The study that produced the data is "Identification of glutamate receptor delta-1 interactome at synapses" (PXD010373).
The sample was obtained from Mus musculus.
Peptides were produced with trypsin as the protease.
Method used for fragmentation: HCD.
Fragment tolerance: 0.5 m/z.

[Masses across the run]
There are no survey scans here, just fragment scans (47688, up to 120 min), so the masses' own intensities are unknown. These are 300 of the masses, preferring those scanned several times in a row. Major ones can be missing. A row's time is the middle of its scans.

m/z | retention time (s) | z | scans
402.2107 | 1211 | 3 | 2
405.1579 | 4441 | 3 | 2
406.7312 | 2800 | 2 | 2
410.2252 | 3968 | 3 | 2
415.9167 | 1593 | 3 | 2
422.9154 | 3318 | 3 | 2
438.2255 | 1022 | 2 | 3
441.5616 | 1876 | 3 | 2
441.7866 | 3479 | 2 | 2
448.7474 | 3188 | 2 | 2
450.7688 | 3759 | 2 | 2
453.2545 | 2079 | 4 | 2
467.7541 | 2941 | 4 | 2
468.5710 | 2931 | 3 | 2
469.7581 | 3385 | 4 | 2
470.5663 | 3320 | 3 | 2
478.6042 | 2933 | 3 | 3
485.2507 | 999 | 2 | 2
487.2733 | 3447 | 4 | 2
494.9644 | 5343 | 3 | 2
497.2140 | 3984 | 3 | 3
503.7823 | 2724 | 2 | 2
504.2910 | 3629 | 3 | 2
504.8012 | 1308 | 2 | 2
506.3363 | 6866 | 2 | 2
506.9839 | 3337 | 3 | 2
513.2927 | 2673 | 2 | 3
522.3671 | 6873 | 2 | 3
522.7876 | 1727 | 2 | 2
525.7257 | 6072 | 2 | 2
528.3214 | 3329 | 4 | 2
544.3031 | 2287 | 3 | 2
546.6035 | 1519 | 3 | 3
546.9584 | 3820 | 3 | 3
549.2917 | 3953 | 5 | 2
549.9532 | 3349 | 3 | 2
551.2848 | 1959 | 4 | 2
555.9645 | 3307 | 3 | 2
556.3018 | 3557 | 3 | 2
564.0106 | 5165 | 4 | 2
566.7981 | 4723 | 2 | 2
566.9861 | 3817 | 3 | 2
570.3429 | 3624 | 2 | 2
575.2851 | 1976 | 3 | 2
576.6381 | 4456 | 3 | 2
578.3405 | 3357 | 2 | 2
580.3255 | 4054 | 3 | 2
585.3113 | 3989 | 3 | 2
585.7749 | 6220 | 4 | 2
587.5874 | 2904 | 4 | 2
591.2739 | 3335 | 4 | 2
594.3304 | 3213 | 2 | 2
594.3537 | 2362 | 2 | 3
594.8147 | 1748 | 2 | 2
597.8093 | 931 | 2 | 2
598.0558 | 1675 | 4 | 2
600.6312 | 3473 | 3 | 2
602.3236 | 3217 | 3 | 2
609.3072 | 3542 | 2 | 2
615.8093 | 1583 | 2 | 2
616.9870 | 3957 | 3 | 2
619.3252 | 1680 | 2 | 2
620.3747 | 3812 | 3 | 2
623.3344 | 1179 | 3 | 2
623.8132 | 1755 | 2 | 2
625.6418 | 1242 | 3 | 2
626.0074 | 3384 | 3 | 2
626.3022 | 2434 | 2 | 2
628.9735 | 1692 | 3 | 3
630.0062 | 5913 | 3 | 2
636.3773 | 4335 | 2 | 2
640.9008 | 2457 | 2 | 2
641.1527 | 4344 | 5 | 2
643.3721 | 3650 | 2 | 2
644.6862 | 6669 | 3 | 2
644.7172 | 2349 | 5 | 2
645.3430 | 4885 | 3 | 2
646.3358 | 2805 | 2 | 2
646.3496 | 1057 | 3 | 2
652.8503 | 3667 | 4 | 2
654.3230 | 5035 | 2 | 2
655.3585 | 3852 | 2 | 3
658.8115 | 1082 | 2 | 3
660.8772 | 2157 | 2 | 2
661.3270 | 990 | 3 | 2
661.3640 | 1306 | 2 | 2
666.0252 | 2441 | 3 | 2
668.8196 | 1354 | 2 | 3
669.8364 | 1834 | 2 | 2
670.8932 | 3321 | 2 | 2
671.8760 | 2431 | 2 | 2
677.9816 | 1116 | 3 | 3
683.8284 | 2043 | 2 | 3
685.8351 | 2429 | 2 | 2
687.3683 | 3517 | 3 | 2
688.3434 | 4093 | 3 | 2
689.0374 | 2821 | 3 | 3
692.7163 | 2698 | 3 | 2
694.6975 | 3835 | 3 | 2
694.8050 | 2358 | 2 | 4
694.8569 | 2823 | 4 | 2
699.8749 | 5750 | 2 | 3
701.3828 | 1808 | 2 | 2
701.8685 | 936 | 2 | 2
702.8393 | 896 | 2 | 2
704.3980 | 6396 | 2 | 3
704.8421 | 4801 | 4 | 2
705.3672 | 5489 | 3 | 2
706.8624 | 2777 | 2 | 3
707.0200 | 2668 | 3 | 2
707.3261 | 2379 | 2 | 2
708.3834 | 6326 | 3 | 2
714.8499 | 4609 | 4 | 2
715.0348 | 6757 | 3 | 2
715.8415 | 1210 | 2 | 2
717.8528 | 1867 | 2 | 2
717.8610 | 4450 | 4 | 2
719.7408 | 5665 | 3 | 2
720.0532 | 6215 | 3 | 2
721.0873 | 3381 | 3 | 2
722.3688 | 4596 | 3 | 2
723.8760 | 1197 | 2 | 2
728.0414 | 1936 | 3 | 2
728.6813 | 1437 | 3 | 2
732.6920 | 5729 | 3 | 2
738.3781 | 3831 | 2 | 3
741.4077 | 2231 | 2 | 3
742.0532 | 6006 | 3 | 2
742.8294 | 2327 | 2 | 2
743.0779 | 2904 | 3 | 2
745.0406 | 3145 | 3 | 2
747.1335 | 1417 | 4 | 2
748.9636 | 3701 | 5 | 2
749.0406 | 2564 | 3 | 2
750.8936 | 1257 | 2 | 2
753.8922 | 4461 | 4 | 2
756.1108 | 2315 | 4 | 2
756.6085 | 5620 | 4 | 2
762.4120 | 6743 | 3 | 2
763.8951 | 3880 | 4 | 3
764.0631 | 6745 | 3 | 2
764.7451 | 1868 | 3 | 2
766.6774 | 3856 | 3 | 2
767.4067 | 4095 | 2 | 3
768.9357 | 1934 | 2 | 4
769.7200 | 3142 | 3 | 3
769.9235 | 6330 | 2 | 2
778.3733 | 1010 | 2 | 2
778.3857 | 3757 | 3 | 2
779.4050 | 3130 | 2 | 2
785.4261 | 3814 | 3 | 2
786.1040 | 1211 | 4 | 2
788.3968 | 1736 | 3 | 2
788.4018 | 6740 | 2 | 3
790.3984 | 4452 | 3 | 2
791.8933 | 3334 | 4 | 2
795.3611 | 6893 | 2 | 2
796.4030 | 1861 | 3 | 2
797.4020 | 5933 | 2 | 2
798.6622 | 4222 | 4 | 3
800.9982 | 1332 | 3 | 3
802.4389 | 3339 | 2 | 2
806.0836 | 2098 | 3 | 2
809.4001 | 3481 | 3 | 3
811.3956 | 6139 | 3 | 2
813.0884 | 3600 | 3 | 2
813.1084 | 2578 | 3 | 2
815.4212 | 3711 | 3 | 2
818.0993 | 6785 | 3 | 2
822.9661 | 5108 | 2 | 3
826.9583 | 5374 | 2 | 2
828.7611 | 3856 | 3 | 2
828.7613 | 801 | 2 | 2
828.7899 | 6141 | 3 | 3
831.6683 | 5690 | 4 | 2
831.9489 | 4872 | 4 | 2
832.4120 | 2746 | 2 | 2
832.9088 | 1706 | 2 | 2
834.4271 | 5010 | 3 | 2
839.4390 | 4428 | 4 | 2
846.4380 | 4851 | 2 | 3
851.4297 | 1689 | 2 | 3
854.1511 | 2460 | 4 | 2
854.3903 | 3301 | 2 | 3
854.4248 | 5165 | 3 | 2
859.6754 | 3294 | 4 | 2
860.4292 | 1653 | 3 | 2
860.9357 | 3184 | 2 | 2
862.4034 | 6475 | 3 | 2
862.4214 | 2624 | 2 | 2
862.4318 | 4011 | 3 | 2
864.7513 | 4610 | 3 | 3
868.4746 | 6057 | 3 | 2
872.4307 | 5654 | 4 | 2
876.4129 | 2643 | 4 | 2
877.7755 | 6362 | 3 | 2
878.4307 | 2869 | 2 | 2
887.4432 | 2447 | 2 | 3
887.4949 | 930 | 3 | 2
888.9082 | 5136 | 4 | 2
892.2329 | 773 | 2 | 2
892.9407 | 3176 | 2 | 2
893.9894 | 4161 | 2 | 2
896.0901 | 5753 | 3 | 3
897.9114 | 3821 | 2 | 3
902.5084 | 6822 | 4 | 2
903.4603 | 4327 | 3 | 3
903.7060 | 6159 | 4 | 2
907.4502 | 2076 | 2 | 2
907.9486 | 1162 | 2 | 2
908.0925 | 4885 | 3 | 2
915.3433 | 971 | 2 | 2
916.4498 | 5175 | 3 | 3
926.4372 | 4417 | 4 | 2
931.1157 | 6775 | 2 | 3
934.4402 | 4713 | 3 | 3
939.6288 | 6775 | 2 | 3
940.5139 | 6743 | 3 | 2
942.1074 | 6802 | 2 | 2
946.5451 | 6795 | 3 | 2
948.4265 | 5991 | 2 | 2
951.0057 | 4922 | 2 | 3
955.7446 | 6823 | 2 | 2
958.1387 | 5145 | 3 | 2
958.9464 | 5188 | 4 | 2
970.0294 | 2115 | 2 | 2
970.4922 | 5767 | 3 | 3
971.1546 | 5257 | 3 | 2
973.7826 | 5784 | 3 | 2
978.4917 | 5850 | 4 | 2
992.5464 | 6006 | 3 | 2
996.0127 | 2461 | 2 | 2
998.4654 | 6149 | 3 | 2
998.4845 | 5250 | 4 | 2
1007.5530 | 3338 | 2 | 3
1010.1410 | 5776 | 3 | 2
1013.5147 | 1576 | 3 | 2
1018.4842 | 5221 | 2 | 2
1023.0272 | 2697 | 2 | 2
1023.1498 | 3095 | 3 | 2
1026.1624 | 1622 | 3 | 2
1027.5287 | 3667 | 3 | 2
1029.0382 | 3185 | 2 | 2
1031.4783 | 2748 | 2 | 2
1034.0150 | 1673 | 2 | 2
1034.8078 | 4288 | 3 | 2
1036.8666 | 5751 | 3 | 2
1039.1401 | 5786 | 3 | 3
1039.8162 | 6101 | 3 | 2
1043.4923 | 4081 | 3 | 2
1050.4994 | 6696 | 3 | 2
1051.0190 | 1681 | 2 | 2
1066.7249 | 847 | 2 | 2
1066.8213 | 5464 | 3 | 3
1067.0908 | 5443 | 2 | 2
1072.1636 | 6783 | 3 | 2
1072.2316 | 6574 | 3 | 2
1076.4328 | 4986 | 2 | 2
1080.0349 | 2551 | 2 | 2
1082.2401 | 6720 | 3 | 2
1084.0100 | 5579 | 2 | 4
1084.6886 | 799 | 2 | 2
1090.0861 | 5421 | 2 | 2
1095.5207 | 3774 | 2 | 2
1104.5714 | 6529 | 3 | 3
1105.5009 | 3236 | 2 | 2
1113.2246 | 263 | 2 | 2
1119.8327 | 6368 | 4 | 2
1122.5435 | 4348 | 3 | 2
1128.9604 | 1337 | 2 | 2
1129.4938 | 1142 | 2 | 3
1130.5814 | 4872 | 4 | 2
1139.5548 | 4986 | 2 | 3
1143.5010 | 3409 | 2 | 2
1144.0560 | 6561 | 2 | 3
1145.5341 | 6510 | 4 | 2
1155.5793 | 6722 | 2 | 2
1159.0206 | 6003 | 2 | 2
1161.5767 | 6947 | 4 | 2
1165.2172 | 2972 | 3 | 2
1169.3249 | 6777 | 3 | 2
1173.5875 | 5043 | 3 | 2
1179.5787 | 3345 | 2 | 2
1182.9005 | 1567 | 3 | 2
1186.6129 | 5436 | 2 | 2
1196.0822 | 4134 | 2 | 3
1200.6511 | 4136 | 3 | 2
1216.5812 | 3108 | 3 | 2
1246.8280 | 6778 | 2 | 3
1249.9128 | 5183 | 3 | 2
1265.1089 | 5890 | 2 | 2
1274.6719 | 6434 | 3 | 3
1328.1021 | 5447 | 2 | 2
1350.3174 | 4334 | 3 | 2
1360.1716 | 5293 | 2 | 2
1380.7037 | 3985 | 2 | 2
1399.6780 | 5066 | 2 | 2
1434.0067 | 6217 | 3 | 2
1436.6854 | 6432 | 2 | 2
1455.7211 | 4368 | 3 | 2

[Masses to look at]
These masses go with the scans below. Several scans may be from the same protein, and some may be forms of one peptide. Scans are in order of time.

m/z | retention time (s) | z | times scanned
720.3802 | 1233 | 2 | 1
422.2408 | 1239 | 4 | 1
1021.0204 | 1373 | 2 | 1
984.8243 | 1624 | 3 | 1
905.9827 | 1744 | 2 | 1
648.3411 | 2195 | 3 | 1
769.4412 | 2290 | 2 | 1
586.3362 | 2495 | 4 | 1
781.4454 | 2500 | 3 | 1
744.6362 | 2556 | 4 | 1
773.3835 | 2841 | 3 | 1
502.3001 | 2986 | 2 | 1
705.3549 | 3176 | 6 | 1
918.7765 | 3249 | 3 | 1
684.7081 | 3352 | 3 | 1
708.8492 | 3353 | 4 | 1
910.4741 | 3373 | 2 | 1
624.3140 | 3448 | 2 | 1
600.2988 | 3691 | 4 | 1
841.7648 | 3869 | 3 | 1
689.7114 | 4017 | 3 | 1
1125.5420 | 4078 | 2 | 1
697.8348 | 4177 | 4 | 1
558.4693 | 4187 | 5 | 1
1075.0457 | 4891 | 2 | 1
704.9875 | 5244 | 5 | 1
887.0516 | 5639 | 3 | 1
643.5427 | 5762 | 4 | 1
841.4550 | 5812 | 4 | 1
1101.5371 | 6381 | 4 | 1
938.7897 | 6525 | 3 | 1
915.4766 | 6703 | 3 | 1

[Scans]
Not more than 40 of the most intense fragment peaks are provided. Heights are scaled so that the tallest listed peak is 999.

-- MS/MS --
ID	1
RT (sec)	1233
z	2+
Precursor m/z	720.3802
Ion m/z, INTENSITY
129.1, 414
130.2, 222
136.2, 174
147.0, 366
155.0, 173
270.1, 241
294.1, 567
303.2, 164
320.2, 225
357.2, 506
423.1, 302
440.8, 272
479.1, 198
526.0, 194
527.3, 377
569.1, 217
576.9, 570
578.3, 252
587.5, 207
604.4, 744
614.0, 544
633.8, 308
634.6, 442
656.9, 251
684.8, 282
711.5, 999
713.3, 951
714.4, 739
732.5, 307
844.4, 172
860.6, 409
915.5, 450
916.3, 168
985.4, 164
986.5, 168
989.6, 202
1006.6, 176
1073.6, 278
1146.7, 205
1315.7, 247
Putative peptide: ATDYEKKPNVFK
Probability correct: 99%
Lower-ranked matches: none
From: PH and SEC7 domain-containing protein 3 (Psd3, Q2PFD7)
Explained peaks:
- 129.1: y_1-H2O
- 136.2: imm(Y)
- 147.0: y_1
- 155.0: b_2-H2O
- 270.1: b_3-H2O
- 294.1: y_2
- 576.9: y_9^2+
- 604.4: y_5
- 634.6: y_10^2+
- 684.8: y_11^2+
- 711.5: precursor-H2O^2+
- 732.5: y_6
- 860.6: y_7
- 915.5: b_8-H2O
- 916.3: b_8-H2O iso1
- 989.6: y_8
- 1146.7: b_10

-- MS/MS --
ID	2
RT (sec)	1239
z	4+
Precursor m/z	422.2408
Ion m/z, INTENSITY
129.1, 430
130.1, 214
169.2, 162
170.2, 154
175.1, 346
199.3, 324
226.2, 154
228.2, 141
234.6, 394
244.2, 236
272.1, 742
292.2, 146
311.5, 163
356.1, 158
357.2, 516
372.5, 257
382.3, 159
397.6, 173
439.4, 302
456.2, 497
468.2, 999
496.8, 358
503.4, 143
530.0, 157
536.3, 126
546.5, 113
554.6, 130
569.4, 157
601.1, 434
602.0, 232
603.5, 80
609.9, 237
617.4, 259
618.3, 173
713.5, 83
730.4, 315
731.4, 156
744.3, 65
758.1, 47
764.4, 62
Putative peptide: RAEVLGHKTPEPVPR
Probability correct: 99%
Lower-ranked matches: none
From: Septin-9 (Septin9, Q80UG5)
Explained peaks:
- 129.1: a_1
- 175.1: y_1
- 228.2: b_2
- 234.6: y_4^2+
- 272.1: y_2
- 357.2: b_3
- 382.3: b_7^2+
- 439.4: b_12^3+
- 456.2: b_4
- 468.2: y_4
- 496.8: b_9^2+
- 536.3: b_10-H2O^2+
- 569.4: b_5
- 609.9: b_11^2+
- 730.4: y_13^2+

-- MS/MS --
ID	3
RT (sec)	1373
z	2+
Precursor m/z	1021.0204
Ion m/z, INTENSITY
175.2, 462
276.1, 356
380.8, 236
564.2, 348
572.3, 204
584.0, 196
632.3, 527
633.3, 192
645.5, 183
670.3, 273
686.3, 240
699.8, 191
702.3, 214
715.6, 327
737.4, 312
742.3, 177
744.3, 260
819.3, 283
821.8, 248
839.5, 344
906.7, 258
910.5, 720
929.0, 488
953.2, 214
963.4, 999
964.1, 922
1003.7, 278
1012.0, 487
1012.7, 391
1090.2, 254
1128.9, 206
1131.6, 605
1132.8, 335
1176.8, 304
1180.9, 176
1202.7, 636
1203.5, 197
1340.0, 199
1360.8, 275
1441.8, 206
Putative peptide: IATITTTHAPSQQGTQETR
Probability correct: 99%
Lower-ranked matches: none
From: Membrane-associated guanylate kinase, WW and PDZ domain-containing protein 1 (Magi1, Q6RHR9)
Explained peaks:
- 175.2: y_1
- 276.1: y_2
- 670.3: y_12^2+
- 702.3: b_7
- 819.3: y_7
- 821.8: y_15^2+
- 839.5: b_8
- 910.5: b_9
- 929.0: y_17^2+
- 1012.0: precursor-H2O^2+
- 1131.6: y_10
- 1132.8: y_10 iso1
- 1202.7: y_11

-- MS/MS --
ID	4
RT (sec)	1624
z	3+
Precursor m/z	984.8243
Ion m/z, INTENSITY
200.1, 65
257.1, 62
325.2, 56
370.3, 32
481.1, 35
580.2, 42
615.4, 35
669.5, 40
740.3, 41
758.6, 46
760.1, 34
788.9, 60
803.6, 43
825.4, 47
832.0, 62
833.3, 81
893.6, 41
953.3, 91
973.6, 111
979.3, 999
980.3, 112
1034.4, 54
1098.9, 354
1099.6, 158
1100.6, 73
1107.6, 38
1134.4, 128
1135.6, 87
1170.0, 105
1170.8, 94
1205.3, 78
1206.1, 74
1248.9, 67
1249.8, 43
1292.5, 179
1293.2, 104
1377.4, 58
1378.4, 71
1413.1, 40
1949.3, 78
Putative peptide: QAGLSSAAAPFSSDSPRPTHPSPQSSTRK
Probability correct: 90%
Lower-ranked matches: none
From: Calmodulin-regulated spectrin-associated protein 2 (Camsap2, Q8C1B1)
Explained peaks:
- 200.1: b_2
- 257.1: b_3
- 370.3: b_4
- 615.4: b_7
- 669.5: b_8-NH3
- 788.9: y_14^2+
- 832.0: y_15^2+
- 973.6: a_11
- 1098.9: y_20^2+
- 1107.6: y_10-NH3
- 1134.4: y_21^2+
- 1170.0: y_22^2+
- 1205.3: y_23^2+
- 1248.9: y_24^2+
- 1292.5: y_25^2+
- 1413.1: y_28^2+

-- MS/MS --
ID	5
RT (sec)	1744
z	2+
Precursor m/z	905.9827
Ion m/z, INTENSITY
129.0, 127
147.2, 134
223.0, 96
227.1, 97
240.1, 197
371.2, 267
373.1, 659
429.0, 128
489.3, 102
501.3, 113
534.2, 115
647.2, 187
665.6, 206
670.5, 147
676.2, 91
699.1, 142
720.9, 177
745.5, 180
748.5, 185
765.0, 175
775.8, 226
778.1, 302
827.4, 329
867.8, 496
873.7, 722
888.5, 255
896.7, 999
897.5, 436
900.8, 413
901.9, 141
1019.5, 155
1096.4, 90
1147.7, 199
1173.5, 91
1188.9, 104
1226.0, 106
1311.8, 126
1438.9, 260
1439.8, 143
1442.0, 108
Putative peptide: GTVLYLQKDEYKPEK
Probability correct: 99%
Lower-ranked matches: none
From: PH and SEC7 domain-containing protein 3 (Psd3, Q2PFD7)
Explained peaks:
- 129.0: y_1-H2O
- 147.2: y_1
- 240.1: b_3-H2O
- 371.2: b_4
- 373.1: y_3
- 501.3: y_4
- 534.2: b_5
- 647.2: b_6 or y_5-NH3
- 720.9: y_11^2+
- 827.4: y_13^2+
- 896.7: precursor-H2O^2+
- 1019.5: y_8-NH3
- 1147.7: b_10
- 1438.9: b_12
- 1439.8: b_12 iso1

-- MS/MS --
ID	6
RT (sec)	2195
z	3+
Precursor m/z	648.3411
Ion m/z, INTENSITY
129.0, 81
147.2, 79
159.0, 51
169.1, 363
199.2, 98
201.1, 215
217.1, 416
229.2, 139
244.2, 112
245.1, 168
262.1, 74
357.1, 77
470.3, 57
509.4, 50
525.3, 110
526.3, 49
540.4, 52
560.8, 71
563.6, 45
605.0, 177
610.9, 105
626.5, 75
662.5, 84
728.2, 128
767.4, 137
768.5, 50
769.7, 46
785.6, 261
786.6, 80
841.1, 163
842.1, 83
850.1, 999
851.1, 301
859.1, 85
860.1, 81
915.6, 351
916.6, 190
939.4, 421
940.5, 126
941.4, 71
Putative peptide: LMEDMDTVIKPRPQAAK
Probability correct: 99%
Lower-ranked matches: none
From: Calmodulin-regulated spectrin-associated protein 2 (Camsap2, Q8C1B1)
Explained peaks:
- 129.0: y_1-H2O
- 147.2: y_1
- 201.1: y_2-NH3
- 217.1: a_2
- 245.1: b_2
- 605.0: y_11^2+
- 610.9: y_16^3+
- 662.5: y_12^2+
- 728.2: y_13^2+
- 767.4: y_7
- 768.5: y_7 iso1
- 785.6: y_14^2+
- 841.1: y_15-H2O^2+
- 850.1: y_15^2+
- 915.6: y_16^2+

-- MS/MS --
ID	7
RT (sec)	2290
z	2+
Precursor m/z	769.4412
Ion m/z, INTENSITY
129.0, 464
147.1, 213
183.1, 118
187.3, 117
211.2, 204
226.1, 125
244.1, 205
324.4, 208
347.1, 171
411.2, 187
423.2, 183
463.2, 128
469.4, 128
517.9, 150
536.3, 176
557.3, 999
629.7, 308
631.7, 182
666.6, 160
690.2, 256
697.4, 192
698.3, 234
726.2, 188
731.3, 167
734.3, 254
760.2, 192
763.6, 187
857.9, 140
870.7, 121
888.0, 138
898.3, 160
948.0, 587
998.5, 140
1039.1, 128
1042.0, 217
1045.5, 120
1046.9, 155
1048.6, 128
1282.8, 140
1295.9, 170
Putative peptide: KQLSFISPPAPQPK
Probability correct: 90%
Lower-ranked matches: none
From: U4/U6 small nuclear ribonucleoprotein Prp3 (Prpf3, Q922U1)
Explained peaks:
- 129.0: y_1-H2O
- 147.1: y_1
- 226.1: y_2-H2O
- 244.1: y_2
- 411.2: y_8^2+
- 469.4: y_4
- 734.3: y_7
- 998.5: b_9

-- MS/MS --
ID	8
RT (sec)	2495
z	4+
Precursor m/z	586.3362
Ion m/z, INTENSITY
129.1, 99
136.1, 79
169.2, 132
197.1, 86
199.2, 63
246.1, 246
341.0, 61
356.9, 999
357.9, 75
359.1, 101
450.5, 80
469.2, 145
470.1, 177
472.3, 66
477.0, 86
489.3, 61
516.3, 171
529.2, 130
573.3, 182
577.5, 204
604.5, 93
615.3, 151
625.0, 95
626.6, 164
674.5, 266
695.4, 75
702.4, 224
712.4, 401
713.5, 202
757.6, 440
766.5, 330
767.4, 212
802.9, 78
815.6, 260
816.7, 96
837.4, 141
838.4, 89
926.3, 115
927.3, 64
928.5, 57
Putative peptide: VVRPQGAEPAKDVPSVPVLNAAK
Probability correct: 90%
Lower-ranked matches: none
From: Calmodulin-regulated spectrin-associated protein 2 (Camsap2, Q8C1B1)
Explained peaks:
- 129.1: y_1-H2O
- 199.2: b_2
- 356.9: y_7^2+
- 516.3: y_5
- 615.3: y_6
- 625.0: b_12^2+
- 674.5: b_13^2+
- 695.4: y_7-NH3
- 712.4: y_7
- 713.5: y_7 iso1
- 757.6: b_15-H2O^2+
- 766.5: b_15^2+
- 837.4: b_8
- 838.4: b_8 iso1

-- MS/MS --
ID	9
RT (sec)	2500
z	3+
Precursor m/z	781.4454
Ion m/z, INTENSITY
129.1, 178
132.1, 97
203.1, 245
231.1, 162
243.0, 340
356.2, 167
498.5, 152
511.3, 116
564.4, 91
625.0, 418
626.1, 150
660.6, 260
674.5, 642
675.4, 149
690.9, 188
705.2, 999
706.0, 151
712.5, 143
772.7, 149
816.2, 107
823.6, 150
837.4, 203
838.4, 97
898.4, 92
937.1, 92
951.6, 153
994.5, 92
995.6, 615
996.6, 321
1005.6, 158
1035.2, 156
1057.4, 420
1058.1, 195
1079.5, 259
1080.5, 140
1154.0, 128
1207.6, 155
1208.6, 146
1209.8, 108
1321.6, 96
Same neutral mass as scan 8, in a different charge state and at about the same time. Shared peaks include scan 8's b_8, b_12^2+, b_13^2+ and y_7.
Putative peptide: VVRPQGAEPAKDVPSVPVLNAAK
Probability correct: 90%
Lower-ranked matches: none
From: Calmodulin-regulated spectrin-associated protein 2 (Camsap2, Q8C1B1)
Explained peaks:
- 129.1: y_1-H2O
- 498.5: y_10^2+ or y_5-H2O
- 511.3: b_15^3+
- 625.0: b_12^2+
- 660.6: y_13-H2O^2+
- 674.5: b_13^2+
- 705.2: y_14^2+
- 712.5: y_7
- 816.2: b_16^2+
- 837.4: b_8
- 838.4: b_8 iso1
- 898.4: y_9
- 937.1: y_19-H2O^2+
- 994.5: y_20^2+
- 995.6: y_10
- 996.6: y_10 iso1
- 1005.6: b_10

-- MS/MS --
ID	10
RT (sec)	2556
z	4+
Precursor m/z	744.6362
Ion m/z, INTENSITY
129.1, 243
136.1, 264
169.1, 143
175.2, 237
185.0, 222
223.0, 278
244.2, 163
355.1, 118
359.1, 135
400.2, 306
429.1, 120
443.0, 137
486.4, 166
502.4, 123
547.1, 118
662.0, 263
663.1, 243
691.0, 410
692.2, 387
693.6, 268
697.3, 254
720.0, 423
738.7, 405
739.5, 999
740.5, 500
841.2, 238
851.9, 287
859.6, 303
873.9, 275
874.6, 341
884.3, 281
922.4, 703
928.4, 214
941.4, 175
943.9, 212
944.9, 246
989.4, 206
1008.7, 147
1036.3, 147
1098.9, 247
Putative peptide: VLDKDANFSVYQVDKELSTASHKPQR
Probability correct: 90%
Lower-ranked matches: none
From: PH and SEC7 domain-containing protein 3 (Psd3, Q2PFD7)
Explained peaks:
- 136.1: imm(Y)
- 175.2: y_1
- 185.0: a_2
- 400.2: y_3
- 691.0: b_12^2+
- 859.6: b_23^3+
- 943.9: y_16^2+

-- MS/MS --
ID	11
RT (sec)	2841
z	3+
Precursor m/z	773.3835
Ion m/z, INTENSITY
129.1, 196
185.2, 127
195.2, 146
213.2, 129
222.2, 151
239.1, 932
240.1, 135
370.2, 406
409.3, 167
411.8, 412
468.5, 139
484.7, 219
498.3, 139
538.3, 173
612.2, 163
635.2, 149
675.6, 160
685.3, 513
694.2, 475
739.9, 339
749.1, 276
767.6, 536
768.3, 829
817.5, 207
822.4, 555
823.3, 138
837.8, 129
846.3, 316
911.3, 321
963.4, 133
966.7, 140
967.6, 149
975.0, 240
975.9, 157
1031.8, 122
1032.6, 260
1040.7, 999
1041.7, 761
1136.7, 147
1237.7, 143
Putative peptide: THMQNIKDITSNIHFEAYR
Probability correct: 99%
Lower-ranked matches: none
From: Septin-9 (Septin9, Q80UG5)
Explained peaks:
- 239.1: b_2
- 370.2: b_3
- 409.3: y_3
- 411.8: y_6^2+
- 468.5: y_7^2+
- 484.7: b_8^2+
- 498.3: b_4
- 538.3: y_4
- 612.2: b_5
- 635.2: b_11^2+
- 685.3: y_5
- 694.2: y_17^3+
- 739.9: y_18^3+ or b_13-H2O^2+
- 749.1: b_13^2+
- 767.6: precursor-H2O^3+
- 817.5: b_14^2+
- 822.4: y_6
- 823.3: y_6 iso1
- 911.3: y_15^2+
- 975.0: y_16^2+
- 1040.7: y_17^2+
- 1136.7: y_9
- 1237.7: y_10

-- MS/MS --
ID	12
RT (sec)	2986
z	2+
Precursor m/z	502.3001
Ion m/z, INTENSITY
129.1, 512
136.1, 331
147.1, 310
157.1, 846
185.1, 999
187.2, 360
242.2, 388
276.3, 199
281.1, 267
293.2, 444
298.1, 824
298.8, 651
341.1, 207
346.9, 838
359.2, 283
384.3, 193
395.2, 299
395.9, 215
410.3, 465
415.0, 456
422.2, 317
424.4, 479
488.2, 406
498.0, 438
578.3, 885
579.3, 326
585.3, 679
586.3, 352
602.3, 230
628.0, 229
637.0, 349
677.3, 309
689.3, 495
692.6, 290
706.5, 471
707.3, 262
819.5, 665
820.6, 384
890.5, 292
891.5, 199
Putative peptide: LALQGVFQK
Probability correct: 99%
Lower-ranked matches: none
From: Unc-13 homolog B (Unc13b, A0A140LHX5)
Explained peaks:
- 129.1: y_1-H2O
- 147.1: y_1
- 157.1: a_2
- 185.1: b_2
- 298.1: b_3
- 410.3: y_7^2+
- 422.2: y_3
- 578.3: y_5
- 579.3: y_5 iso1
- 706.5: y_6
- 707.3: y_6 iso1
- 819.5: y_7
- 820.6: y_7 iso1
- 890.5: y_8
- 891.5: y_8 iso1

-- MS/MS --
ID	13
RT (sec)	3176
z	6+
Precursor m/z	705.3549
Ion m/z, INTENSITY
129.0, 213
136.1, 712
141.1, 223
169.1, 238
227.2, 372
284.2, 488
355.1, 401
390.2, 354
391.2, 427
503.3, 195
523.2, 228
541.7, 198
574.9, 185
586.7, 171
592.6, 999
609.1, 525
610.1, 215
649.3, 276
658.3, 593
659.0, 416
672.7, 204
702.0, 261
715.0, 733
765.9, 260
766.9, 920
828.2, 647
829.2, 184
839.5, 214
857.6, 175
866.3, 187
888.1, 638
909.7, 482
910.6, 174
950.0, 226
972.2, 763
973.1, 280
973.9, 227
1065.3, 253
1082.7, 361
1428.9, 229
Putative peptide: SLHTASPSHGIQVLPEYLPADAPAPDQTDSSGQKKPDPFK
Probability correct: 90%
Lower-ranked matches: none
From: Membrane-associated guanylate kinase, WW and PDZ domain-containing protein 1 (Magi1, Q6RHR9)
Explained peaks:
- 129.0: y_1-H2O
- 136.1: imm(Y)
- 391.2: y_3
- 523.2: y_9^2+
- 609.1: b_12^2+
- 658.3: b_13^2+
- 715.0: b_14^2+
- 766.9: y_22^3+
- 828.2: b_16^2+
- 839.5: y_15^2+
- 888.1: y_16^2+
- 909.7: b_17^2+
- 972.2: y_18^2+
- 1065.3: y_20^2+
- 1428.9: b_14

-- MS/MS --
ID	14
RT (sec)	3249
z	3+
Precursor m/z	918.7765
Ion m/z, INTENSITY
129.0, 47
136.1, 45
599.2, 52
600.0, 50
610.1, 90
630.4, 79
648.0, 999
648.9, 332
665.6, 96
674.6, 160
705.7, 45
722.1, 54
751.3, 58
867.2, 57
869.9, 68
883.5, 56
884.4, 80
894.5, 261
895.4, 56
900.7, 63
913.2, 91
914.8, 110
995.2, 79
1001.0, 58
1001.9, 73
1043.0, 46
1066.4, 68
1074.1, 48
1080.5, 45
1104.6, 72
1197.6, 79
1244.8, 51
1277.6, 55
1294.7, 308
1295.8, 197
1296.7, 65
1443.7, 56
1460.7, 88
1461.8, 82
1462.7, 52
Putative peptide: QMHVSSVDYGNELPPAAAEQPTSIGR
Probability correct: 90%
Lower-ranked matches: none
From: Synaptotagmin-6 (Syt6, Q9R0N8)
Explained peaks:
- 136.1: imm(Y)
- 599.2: y_12^2+
- 610.1: b_11^2+
- 630.4: y_6
- 648.0: y_13^2+
- 665.6: b_12-H2O^2+
- 674.6: b_12^2+
- 722.1: b_13-H2O^2+
- 884.4: b_8
- 913.2: precursor-H2O^3+
- 1043.0: y_20^2+
- 1104.6: b_10
- 1197.6: y_12
- 1277.6: y_13-NH3
- 1294.7: y_13
- 1295.8: y_13 iso1
- 1443.7: b_13-NH3
- 1460.7: b_13
- 1461.8: b_13 iso1

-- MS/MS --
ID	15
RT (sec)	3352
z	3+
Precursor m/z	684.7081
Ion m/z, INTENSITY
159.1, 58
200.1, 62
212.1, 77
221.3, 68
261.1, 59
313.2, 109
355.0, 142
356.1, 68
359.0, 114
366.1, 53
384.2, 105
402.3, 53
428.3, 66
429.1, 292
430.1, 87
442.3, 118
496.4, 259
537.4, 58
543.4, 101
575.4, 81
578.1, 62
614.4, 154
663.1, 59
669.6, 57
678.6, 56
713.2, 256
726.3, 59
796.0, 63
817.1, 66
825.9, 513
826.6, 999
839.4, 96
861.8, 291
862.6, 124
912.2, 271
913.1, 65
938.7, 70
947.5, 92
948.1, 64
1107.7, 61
Putative peptide: ASATAPEVRDLEVVATPVAR
Probability correct: 90%
Lower-ranked matches: none
From: Large ribosomal subunit protein mL65 (Mrps30, Q9D0G0)
Explained peaks:
- 159.1: b_2
- 212.1: b_3-H2O
- 313.2: b_4-H2O
- 384.2: b_5-H2O
- 402.3: b_5
- 442.3: y_4
- 543.4: y_5
- 614.4: y_6
- 713.2: y_13^2+ or y_7
- 817.1: y_15-H2O^2+
- 825.9: y_15^2+
- 861.8: y_16^2+
- 912.2: y_17^2+
- 938.7: y_18-H2O^2+
- 947.5: y_18^2+

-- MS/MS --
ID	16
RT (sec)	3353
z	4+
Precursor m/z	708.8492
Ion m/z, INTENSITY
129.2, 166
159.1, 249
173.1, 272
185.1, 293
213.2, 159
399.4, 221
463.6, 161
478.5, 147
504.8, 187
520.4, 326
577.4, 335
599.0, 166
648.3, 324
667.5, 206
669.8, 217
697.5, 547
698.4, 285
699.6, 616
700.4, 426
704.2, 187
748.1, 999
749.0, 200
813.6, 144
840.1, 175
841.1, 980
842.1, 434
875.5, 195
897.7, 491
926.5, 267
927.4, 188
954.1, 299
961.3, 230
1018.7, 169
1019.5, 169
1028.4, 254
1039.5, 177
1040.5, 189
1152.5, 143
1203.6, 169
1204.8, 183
Putative peptide: HVEFQGVEILWTGEEAESRHPPER
Probability correct: 90%
Lower-ranked matches: none
From: PH and SEC7 domain-containing protein 3 (Psd3, Q2PFD7)
Explained peaks:
- 159.1: imm(W)
- 399.4: b_7^2+
- 463.6: b_8^2+
- 520.4: b_9^2+
- 599.0: y_15^3+
- 669.8: b_11^2+
- 697.5: y_12^2+
- 748.1: y_13^2+
- 813.6: b_14^2+
- 841.1: y_14^2+
- 897.7: y_15^2+
- 926.5: b_8
- 927.4: b_8 iso1
- 954.1: y_16^2+
- 1018.7: y_17^2+
- 1039.5: b_9
- 1152.5: b_10

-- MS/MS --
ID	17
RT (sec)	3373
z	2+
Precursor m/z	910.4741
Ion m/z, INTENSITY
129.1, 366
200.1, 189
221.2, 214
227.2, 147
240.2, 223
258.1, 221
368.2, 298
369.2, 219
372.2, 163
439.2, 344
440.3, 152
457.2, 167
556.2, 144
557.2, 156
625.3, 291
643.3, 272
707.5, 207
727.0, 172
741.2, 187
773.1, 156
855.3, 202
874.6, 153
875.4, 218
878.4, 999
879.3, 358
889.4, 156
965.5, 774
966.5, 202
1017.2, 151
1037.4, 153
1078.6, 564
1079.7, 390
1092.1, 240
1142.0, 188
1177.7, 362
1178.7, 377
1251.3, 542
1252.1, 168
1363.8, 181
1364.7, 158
Putative peptide: EQQAWVISPPQPSPQK
Probability correct: 99%
Lower-ranked matches: none
From: Calmodulin-regulated spectrin-associated protein 2 (Camsap2, Q8C1B1)
Explained peaks:
- 129.1: y_1-H2O
- 240.2: b_2-H2O
- 258.1: b_2
- 368.2: b_3-H2O
- 372.2: y_3
- 439.2: b_4-H2O
- 457.2: b_4
- 556.2: y_5
- 625.3: b_5-H2O
- 643.3: b_5
- 773.1: y_14-H2O^2+
- 855.3: b_7
- 878.4: y_8
- 879.3: y_8 iso1
- 965.5: y_9
- 966.5: y_9 iso1
- 1078.6: y_10
- 1079.7: y_10 iso1
- 1177.7: y_11
- 1363.8: y_12
- 1364.7: y_12 iso1

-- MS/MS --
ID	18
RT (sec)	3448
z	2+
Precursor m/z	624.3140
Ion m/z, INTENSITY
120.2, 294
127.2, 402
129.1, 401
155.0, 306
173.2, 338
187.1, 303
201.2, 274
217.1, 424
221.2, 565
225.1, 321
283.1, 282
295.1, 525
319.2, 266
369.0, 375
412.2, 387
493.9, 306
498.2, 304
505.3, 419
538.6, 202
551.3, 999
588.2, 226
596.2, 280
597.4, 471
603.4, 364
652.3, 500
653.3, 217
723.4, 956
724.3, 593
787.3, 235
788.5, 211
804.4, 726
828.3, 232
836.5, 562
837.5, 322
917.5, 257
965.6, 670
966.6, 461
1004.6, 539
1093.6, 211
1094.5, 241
Putative peptide: GPQEIAFWGSR
Probability correct: 99%
Lower-ranked matches: none
From: PH and SEC7 domain-containing protein 3 (Psd3, Q2PFD7)
Explained peaks:
- 120.2: imm(F)
- 127.2: a_2
- 155.0: b_2
- 283.1: b_3
- 319.2: y_3
- 412.2: b_4
- 505.3: y_4
- 538.6: y_9-H2O^2+
- 596.2: y_10^2+ or b_6
- 652.3: y_5
- 653.3: y_5 iso1
- 723.4: y_6
- 836.5: y_7
- 837.5: y_7 iso1
- 965.6: y_8
- 966.6: y_8 iso1
- 1093.6: y_9

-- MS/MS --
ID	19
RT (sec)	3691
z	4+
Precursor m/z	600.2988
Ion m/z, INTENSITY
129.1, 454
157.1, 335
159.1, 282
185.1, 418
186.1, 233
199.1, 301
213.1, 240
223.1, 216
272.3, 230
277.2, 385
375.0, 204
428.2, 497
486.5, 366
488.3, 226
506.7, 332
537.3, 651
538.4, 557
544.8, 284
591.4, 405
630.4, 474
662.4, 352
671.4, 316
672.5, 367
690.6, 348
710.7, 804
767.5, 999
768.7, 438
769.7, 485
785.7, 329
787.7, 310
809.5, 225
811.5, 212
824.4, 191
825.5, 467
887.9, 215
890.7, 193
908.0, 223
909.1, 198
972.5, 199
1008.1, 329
Putative peptide: VGINAEGLGRDHWNEMLAYPR
Probability correct: 99%
Lower-ranked matches: none
From: Synaptotagmin-6 (Syt6, Q9R0N8)
Explained peaks:
- 129.1: a_2
- 157.1: b_2
- 159.1: imm(W)
- 272.3: y_2
- 488.3: y_4-H2O
- 672.5: y_17^3+
- 710.7: y_18^3+
- 811.5: b_9
- 890.7: b_16^2+
- 908.0: y_15^2+
- 972.5: y_16^2+
- 1008.1: y_17^2+

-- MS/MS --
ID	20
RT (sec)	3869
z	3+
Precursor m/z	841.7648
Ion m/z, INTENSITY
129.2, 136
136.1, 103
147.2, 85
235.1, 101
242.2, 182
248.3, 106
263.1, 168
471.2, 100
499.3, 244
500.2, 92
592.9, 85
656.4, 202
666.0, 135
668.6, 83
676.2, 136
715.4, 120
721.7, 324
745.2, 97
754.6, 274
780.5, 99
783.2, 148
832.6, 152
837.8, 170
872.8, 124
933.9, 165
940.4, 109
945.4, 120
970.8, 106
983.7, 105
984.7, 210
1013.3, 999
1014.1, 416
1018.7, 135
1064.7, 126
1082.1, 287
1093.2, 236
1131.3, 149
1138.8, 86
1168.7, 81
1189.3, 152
Putative peptide: YVVHPQISALNADRWYQSFTK
Probability correct: 90%
Lower-ranked matches: none
From: Large ribosomal subunit protein mL65 (Mrps30, Q9D0G0)
Explained peaks:
- 129.2: y_1-H2O
- 136.1: imm(Y)
- 147.2: y_1
- 235.1: a_2
- 248.3: y_2
- 263.1: b_2
- 499.3: b_4
- 500.2: b_4 iso1
- 721.7: y_18^3+
- 754.6: y_19^3+
- 783.2: b_14^2+
- 1013.3: y_17^2+
- 1131.3: y_19^2+
- 1138.8: b_19^2+
- 1189.3: b_20^2+

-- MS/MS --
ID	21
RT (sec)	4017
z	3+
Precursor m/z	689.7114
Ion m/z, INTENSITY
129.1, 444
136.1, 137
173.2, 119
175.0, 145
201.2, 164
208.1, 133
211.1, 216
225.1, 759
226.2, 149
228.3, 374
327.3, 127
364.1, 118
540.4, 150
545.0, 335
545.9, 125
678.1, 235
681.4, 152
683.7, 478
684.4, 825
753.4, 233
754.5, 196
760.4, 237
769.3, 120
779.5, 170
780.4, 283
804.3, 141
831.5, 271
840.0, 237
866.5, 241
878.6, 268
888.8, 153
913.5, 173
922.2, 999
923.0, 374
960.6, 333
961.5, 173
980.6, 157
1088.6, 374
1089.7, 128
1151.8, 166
Putative peptide: SHSDIVNLIKEAGNTVTLR
Probability correct: 99%
Lower-ranked matches: none
From: Membrane-associated guanylate kinase, WW and PDZ domain-containing protein 1 (Magi1, Q6RHR9)
Explained peaks:
- 175.0: y_1
- 225.1: b_2
- 540.4: b_5
- 545.0: y_10^2+
- 683.7: precursor-H2O^3+
- 753.4: b_7
- 760.4: y_7
- 831.5: y_8
- 840.0: b_16^2+
- 866.5: b_8
- 878.6: y_16^2+
- 922.2: y_17^2+
- 960.6: y_9
- 1088.6: y_10
- 1089.7: y_10 iso1

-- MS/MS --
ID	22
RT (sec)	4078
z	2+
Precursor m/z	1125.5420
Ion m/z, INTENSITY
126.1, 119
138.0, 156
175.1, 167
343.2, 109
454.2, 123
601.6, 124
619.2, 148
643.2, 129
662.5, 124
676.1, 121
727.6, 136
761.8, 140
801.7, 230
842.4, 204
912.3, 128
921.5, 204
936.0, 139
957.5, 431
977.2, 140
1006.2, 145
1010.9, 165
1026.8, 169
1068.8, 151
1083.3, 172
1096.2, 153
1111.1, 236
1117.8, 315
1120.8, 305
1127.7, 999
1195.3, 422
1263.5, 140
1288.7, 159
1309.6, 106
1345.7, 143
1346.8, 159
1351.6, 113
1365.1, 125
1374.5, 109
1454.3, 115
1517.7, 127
Putative peptide: not identified

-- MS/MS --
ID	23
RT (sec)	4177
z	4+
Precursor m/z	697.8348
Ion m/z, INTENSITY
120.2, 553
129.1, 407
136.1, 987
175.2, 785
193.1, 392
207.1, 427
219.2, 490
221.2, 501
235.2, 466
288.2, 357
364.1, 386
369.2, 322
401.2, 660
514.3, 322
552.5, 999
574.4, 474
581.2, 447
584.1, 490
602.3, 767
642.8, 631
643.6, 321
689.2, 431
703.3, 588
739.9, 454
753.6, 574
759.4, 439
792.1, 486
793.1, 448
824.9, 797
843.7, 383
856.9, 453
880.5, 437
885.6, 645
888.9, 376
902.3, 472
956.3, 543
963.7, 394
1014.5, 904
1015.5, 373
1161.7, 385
Putative peptide: GYYFHTENPFKDWPGAFEEGLKR
Probability correct: 90%
Lower-ranked matches: none
From: PEX5-related protein (Pex5l, Q8C437)
Explained peaks:
- 120.2: imm(F)
- 136.1: imm(Y)
- 175.2: y_1
- 193.1: a_2
- 221.2: b_2
- 552.5: y_10^2+
- 602.3: y_5
- 703.3: y_12^2+
- 753.6: y_19^3+
- 843.7: b_13^2+
- 856.9: y_21^3+
- 888.9: y_15^2+
- 956.3: b_16^2+

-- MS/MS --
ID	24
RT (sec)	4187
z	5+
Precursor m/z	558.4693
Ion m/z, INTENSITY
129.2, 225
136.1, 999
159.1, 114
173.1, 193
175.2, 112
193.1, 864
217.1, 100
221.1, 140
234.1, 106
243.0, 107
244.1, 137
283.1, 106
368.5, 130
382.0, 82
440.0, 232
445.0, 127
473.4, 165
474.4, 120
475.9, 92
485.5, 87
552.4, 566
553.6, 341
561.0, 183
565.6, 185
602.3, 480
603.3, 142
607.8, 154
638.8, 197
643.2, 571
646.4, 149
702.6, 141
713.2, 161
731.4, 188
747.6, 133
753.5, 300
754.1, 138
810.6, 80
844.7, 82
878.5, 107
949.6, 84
The same neutral mass as scan 23, at another charge and at about the same time. Shared peaks include scan 23's b_2, y_1, y_5, y_10^2+ and y_19^3+.
Putative peptide: GYYFHTENPFKDWPGAFEEGLKR
Probability correct: 99%
Lower-ranked matches: none
From: PEX5-related protein (Pex5l, Q8C437)
Explained peaks:
- 136.1: imm(Y)
- 159.1: imm(W)
- 175.2: y_1
- 193.1: a_2
- 221.1: b_2
- 440.0: y_7^2+
- 473.4: y_4
- 552.4: y_10^2+
- 561.0: y_14^3+
- 602.3: y_5
- 603.3: y_5 iso1
- 731.4: y_6
- 753.5: y_19^3+
- 878.5: y_7
- 949.6: y_8

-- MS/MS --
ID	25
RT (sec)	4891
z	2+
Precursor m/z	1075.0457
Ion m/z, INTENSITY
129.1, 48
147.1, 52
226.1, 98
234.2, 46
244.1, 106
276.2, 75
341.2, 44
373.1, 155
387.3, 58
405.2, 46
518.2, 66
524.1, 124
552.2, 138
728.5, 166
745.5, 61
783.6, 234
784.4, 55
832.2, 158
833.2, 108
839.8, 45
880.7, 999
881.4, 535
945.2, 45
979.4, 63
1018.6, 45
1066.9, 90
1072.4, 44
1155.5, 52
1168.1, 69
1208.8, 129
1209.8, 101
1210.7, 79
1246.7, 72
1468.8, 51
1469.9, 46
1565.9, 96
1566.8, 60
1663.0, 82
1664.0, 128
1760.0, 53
Putative peptide: unknown

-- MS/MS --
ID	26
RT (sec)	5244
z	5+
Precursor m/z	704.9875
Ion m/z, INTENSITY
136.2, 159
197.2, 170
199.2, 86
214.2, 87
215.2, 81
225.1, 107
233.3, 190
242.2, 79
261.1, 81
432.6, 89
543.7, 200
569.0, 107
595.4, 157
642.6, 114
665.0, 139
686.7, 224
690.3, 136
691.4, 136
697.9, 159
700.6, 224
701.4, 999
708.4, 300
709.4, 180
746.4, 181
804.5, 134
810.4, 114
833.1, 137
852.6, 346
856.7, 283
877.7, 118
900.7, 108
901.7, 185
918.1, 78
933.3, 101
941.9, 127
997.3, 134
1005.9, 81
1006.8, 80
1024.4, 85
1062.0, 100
Putative peptide: QLEEEQRQLEILQQQLLHEQALLLEYKR isolated at M+2
Probability correct: 90%
Lower-ranked matches: none
From: non-specific serine/threonine protein kinase (Tnik, B2RQ80)
Explained peaks:
- 136.2: imm(Y)
- 214.2: a_2
- 225.1: b_2-NH3
- 242.2: b_2
- 595.4: y_4
- 642.6: b_10^2+
- 691.4: y_5-NH3
- 700.6: y_11^2+
- 701.4: precursor-H2O^5+
- 708.4: y_5
- 709.4: y_5 iso1
- 746.4: y_18^3+ or b_12-H2O^2+
- 877.7: y_14^2+
- 941.9: y_15^2+
- 1005.9: y_16^2+ or y_8
- 1024.4: b_8-NH3
- 1062.0: y_17^2+

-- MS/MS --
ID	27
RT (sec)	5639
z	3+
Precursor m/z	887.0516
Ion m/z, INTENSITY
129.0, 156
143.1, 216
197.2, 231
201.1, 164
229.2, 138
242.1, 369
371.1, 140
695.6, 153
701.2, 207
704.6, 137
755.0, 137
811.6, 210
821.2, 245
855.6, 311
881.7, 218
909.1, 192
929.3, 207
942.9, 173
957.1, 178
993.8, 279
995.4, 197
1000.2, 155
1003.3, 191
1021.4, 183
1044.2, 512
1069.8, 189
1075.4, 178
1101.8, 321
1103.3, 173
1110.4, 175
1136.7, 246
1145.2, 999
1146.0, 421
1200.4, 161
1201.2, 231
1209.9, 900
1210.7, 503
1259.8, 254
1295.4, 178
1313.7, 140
Putative peptide: AAVESDTEFWDKMQAEWEEMAR
Probability correct: 99%
Lower-ranked matches: none
From: PEX5-related protein (Pex5l, Q8C437)
Explained peaks:
- 143.1: b_2
- 242.1: b_3
- 371.1: b_4
- 704.6: y_11^2+
- 821.2: y_6
- 855.6: y_13^2+ or b_15^2+
- 929.3: y_14^2+
- 993.8: y_15^2+
- 1021.4: y_8
- 1044.2: y_16^2+
- 1101.8: y_17^2+
- 1145.2: y_18^2+
- 1209.9: y_19^2+

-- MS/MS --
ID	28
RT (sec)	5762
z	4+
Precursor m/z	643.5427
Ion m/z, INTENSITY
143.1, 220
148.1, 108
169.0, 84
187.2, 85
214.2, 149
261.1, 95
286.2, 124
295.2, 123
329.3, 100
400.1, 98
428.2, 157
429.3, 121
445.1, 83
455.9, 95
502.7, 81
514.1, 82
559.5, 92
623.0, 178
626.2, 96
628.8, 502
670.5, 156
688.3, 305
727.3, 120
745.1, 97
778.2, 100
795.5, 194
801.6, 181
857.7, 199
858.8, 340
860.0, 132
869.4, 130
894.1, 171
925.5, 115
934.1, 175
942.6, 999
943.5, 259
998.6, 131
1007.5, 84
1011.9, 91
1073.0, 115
Putative peptide: AAGEVMEPANLLAEEKDEDLLFE with a calcium ion in place of two protons (+37.947 Da); the site is not settled
Probability correct: 90%
Lower-ranked matches: none
From: V-type proton ATPase subunit D (Atp6v1d, P57746)
Explained peaks:
- 143.1: b_2
- 148.1: y_1
- 295.2: y_2
- 329.3: b_4
- 428.2: b_5
- 688.3: b_7 or y_11^2+
- 745.1: y_12^2+
- 801.6: y_13^2+
- 858.8: y_14^2+
- 894.1: y_15^2+
- 942.6: y_16^2+

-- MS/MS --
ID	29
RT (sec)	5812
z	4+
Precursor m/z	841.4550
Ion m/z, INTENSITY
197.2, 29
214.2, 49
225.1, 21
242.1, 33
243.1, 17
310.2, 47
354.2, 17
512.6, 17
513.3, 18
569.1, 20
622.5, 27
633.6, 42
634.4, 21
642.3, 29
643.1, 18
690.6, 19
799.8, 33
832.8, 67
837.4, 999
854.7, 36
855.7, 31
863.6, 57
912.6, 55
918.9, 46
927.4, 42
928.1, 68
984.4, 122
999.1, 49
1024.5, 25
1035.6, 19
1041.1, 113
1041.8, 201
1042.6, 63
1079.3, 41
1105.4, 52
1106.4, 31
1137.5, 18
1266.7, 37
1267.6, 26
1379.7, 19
Putative peptide: QLEEEQRQLEILQQQLLHEQALLLEYK
Probability correct: 99%
Lower-ranked matches: none
From: non-specific serine/threonine protein kinase (Tnik, B2RQ80)
Explained peaks:
- 214.2: a_2
- 225.1: b_2-NH3
- 242.1: b_2
- 310.2: y_2
- 622.5: y_10^2+
- 642.3: b_10^2+
- 799.8: y_13^2+
- 927.4: y_15^2+
- 984.4: y_16^2+
- 1024.5: b_8-NH3
- 1041.1: y_17^2+
- 1105.4: y_18^2+
- 1266.7: b_10-NH3
- 1267.6: b_10-NH3 iso1

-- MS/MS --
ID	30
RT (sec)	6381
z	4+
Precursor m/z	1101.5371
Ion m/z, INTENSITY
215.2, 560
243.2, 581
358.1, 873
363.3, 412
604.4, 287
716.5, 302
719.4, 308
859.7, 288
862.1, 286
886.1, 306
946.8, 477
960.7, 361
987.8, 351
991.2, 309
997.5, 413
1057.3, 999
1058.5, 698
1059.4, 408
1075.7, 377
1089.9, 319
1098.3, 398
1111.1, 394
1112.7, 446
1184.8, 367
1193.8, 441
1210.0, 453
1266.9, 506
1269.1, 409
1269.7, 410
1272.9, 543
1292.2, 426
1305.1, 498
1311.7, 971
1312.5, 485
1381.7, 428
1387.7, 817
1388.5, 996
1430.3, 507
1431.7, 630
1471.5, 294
Putative peptide: IEDLGAAMEEALILDNKYTEHSTVGLAQQWDQLDQLGMR isolated at M+1
Probability correct: 25%
Lower-ranked matches: IEDLGAAMEEALILDN[Deamidated]KYTEHSTVGLAQQWDQLDQLGMR [25%]; IEDLGAAMEEALILDNKYTEHSTVGLAQ[Deamidated]QWDQLDQLGMR [15%]; IEDLGAAMEEALILDNKYTEHSTVGLAQQ[Deamidated]WDQLDQLGMR [10%]
From: Spectrin alpha chain, non-erythrocytic 1 (Sptan1, P16546), if the peptide is right
Explained peaks, taking the likeliest candidate:
- 215.2: a_2
- 243.2: b_2
- 358.1: b_3
- 363.3: y_3
- 604.4: y_5
- 719.4: y_6
- 859.7: y_22^3+
- 960.7: y_8
- 1075.7: y_9
- 1272.9: b_23^2+
- 1311.7: y_35^3+
- 1387.7: y_37^3+

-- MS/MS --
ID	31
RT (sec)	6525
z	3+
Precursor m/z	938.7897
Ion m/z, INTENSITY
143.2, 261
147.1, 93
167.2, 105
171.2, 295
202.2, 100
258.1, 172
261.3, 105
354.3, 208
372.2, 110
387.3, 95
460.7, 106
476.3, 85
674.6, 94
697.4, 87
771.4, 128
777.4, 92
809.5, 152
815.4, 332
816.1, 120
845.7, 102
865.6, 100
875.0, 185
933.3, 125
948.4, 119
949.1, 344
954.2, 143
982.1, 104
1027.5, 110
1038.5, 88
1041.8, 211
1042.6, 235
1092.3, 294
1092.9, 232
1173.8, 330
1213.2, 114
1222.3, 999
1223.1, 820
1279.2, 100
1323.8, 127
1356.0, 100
Putative peptide: VASNPYTWFTMEALEETWRNLQK
Probability correct: 90%
Lower-ranked matches: none
From: Spectrin alpha chain, non-erythrocytic 1 (Sptan1, P16546)
Explained peaks:
- 143.2: a_2
- 147.1: y_1
- 171.2: b_2
- 258.1: b_3
- 354.3: b_4-H2O
- 372.2: b_4
- 815.4: y_19^3+
- 875.0: y_14^2+
- 948.4: y_15^2+
- 1038.5: a_9
- 1041.8: y_16^2+
- 1092.3: y_17^2+
- 1173.8: y_18^2+
- 1213.2: y_19-H2O^2+
- 1222.3: y_19^2+
- 1279.2: y_20^2+

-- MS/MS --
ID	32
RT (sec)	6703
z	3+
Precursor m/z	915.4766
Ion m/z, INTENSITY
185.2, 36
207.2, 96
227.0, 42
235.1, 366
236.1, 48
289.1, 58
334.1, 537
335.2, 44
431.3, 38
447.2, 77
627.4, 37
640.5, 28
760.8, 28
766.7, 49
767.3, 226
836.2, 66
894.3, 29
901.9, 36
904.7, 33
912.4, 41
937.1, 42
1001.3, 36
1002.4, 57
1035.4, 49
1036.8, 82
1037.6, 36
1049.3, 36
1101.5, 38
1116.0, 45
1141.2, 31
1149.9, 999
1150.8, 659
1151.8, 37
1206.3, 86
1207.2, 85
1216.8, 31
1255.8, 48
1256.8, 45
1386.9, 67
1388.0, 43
Putative peptide: SFVIPEAEAEWVGLTLEEALEKQR
Probability correct: 99%
Lower-ranked matches: none
From: Large ribosomal subunit protein bL28m (Mrpl28, Q9D1B9)
Explained peaks:
- 207.2: a_2
- 235.1: b_2
- 334.1: b_3
- 431.3: y_3
- 447.2: b_4
- 1002.4: y_8
- 1036.8: y_18^2+ or b_19^2+
- 1149.9: y_20^2+
- 1206.3: y_21^2+
- 1216.8: y_10
- 1255.8: y_22^2+

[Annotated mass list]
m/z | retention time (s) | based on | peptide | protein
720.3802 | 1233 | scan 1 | ATDYEKKPNVFK | Psd3
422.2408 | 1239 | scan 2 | RAEVLGHKTPEPVPR | Septin9
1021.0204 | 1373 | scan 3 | IATITTTHAPSQQGTQETR | Magi1
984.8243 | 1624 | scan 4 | QAGLSSAAAPFSSDSPRPTHPSPQSSTRK | Camsap2
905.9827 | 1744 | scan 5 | GTVLYLQKDEYKPEK | Psd3
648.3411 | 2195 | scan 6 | LMEDMDTVIKPRPQAAK | Camsap2
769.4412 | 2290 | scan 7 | KQLSFISPPAPQPK | Prpf3
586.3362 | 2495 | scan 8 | VVRPQGAEPAKDVPSVPVLNAAK | Camsap2
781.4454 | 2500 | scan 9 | VVRPQGAEPAKDVPSVPVLNAAK | Camsap2
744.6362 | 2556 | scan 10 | VLDKDANFSVYQVDKELSTASHKPQR | Psd3
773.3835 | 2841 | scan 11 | THMQNIKDITSNIHFEAYR | Septin9
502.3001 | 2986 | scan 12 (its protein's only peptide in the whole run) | LALQGVFQK | Unc13b (rests on one peptide)
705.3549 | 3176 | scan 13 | SLHTASPSHGIQVLPEYLPADAPAPDQTDSSGQKKPDPFK | Magi1
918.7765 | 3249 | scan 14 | QMHVSSVDYGNELPPAAAEQPTSIGR | Syt6
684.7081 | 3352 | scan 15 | ASATAPEVRDLEVVATPVAR | Mrps30
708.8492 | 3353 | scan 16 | HVEFQGVEILWTGEEAESRHPPER | Psd3
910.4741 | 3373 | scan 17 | EQQAWVISPPQPSPQK | Camsap2
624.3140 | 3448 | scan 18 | GPQEIAFWGSR | Psd3
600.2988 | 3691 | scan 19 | VGINAEGLGRDHWNEMLAYPR | Syt6
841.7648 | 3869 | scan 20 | YVVHPQISALNADRWYQSFTK | Mrps30
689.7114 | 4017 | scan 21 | SHSDIVNLIKEAGNTVTLR | Magi1
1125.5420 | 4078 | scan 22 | unlabelled | -
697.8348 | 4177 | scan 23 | GYYFHTENPFKDWPGAFEEGLKR | Pex5l
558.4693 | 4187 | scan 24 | GYYFHTENPFKDWPGAFEEGLKR | Pex5l
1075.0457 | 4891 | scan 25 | unlabelled | -
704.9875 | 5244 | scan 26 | QLEEEQRQLEILQQQLLHEQALLLEYKR isolated at M+2 | Tnik
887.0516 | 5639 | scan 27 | AAVESDTEFWDKMQAEWEEMAR | Pex5l
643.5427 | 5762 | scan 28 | AAGEVMEPANLLAEEKDEDLLFE with a calcium ion in place of two protons (+37.947 Da); the site is not settled | Atp6v1d
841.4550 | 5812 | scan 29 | QLEEEQRQLEILQQQLLHEQALLLEYK | Tnik
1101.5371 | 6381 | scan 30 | IEDLGAAMEEALILDNKYTEHSTVGLAQQWDQLDQLGMR isolated at M+1 (only a guess) | Sptan1, if the peptide is right
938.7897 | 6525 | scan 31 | VASNPYTWFTMEALEETWRNLQK | Sptan1
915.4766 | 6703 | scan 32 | SFVIPEAEAEWVGLTLEEALEKQR | Mrpl28

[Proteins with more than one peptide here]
- Scans 1, 5, 10, 16 and 18: 5 peptides of PH and SEC7 domain-containing protein 3 (Psd3, Q2PFD7). These scans cover residues 151-176, 290-313, 521-531, 810-824 and 845-856 of its 1037 residues.
- Scans 2 and 11: 2 peptides of Septin-9 (Septin9, Q80UG5). These scans cover residues 135-149 and 541-559 of its 583 residues.
- Scans 3, 13 and 21: 3 peptides of Membrane-associated guanylate kinase, WW and PDZ domain-containing protein 1 (Magi1, Q6RHR9). These scans cover residues 746-785, 1051-1069 and 1088-1106 of its 1471 residues.
- Scans 4, 6, 8, 9 and 17: 4 peptides of Calmodulin-regulated spectrin-associated protein 2 (Camsap2, Q8C1B1). These scans cover residues 335-357, 898-913, 922-950 and 1216-1232 of its 1461 residues.
- Scans 14 and 19: 2 peptides of Synaptotagmin-6 (Syt6, Q9R0N8). These scans cover residues 182-207 and 468-488 of its 511 residues.
- Scans 15 and 20: 2 peptides of Large ribosomal subunit protein mL65 (Mrps30, Q9D0G0). These scans cover residues 24-43 and 91-111 of its 442 residues.
- Scans 23, 24 and 27: 2 peptides of PEX5-related protein (Pex5l, Q8C437). These scans cover residues 212-233 and 255-277 of its 567 residues.
- Scans 26 and 29: 2 peptides of non-specific serine/threonine protein kinase (Tnik, B2RQ80). These scans cover residues 450-477 of its 1360 residues.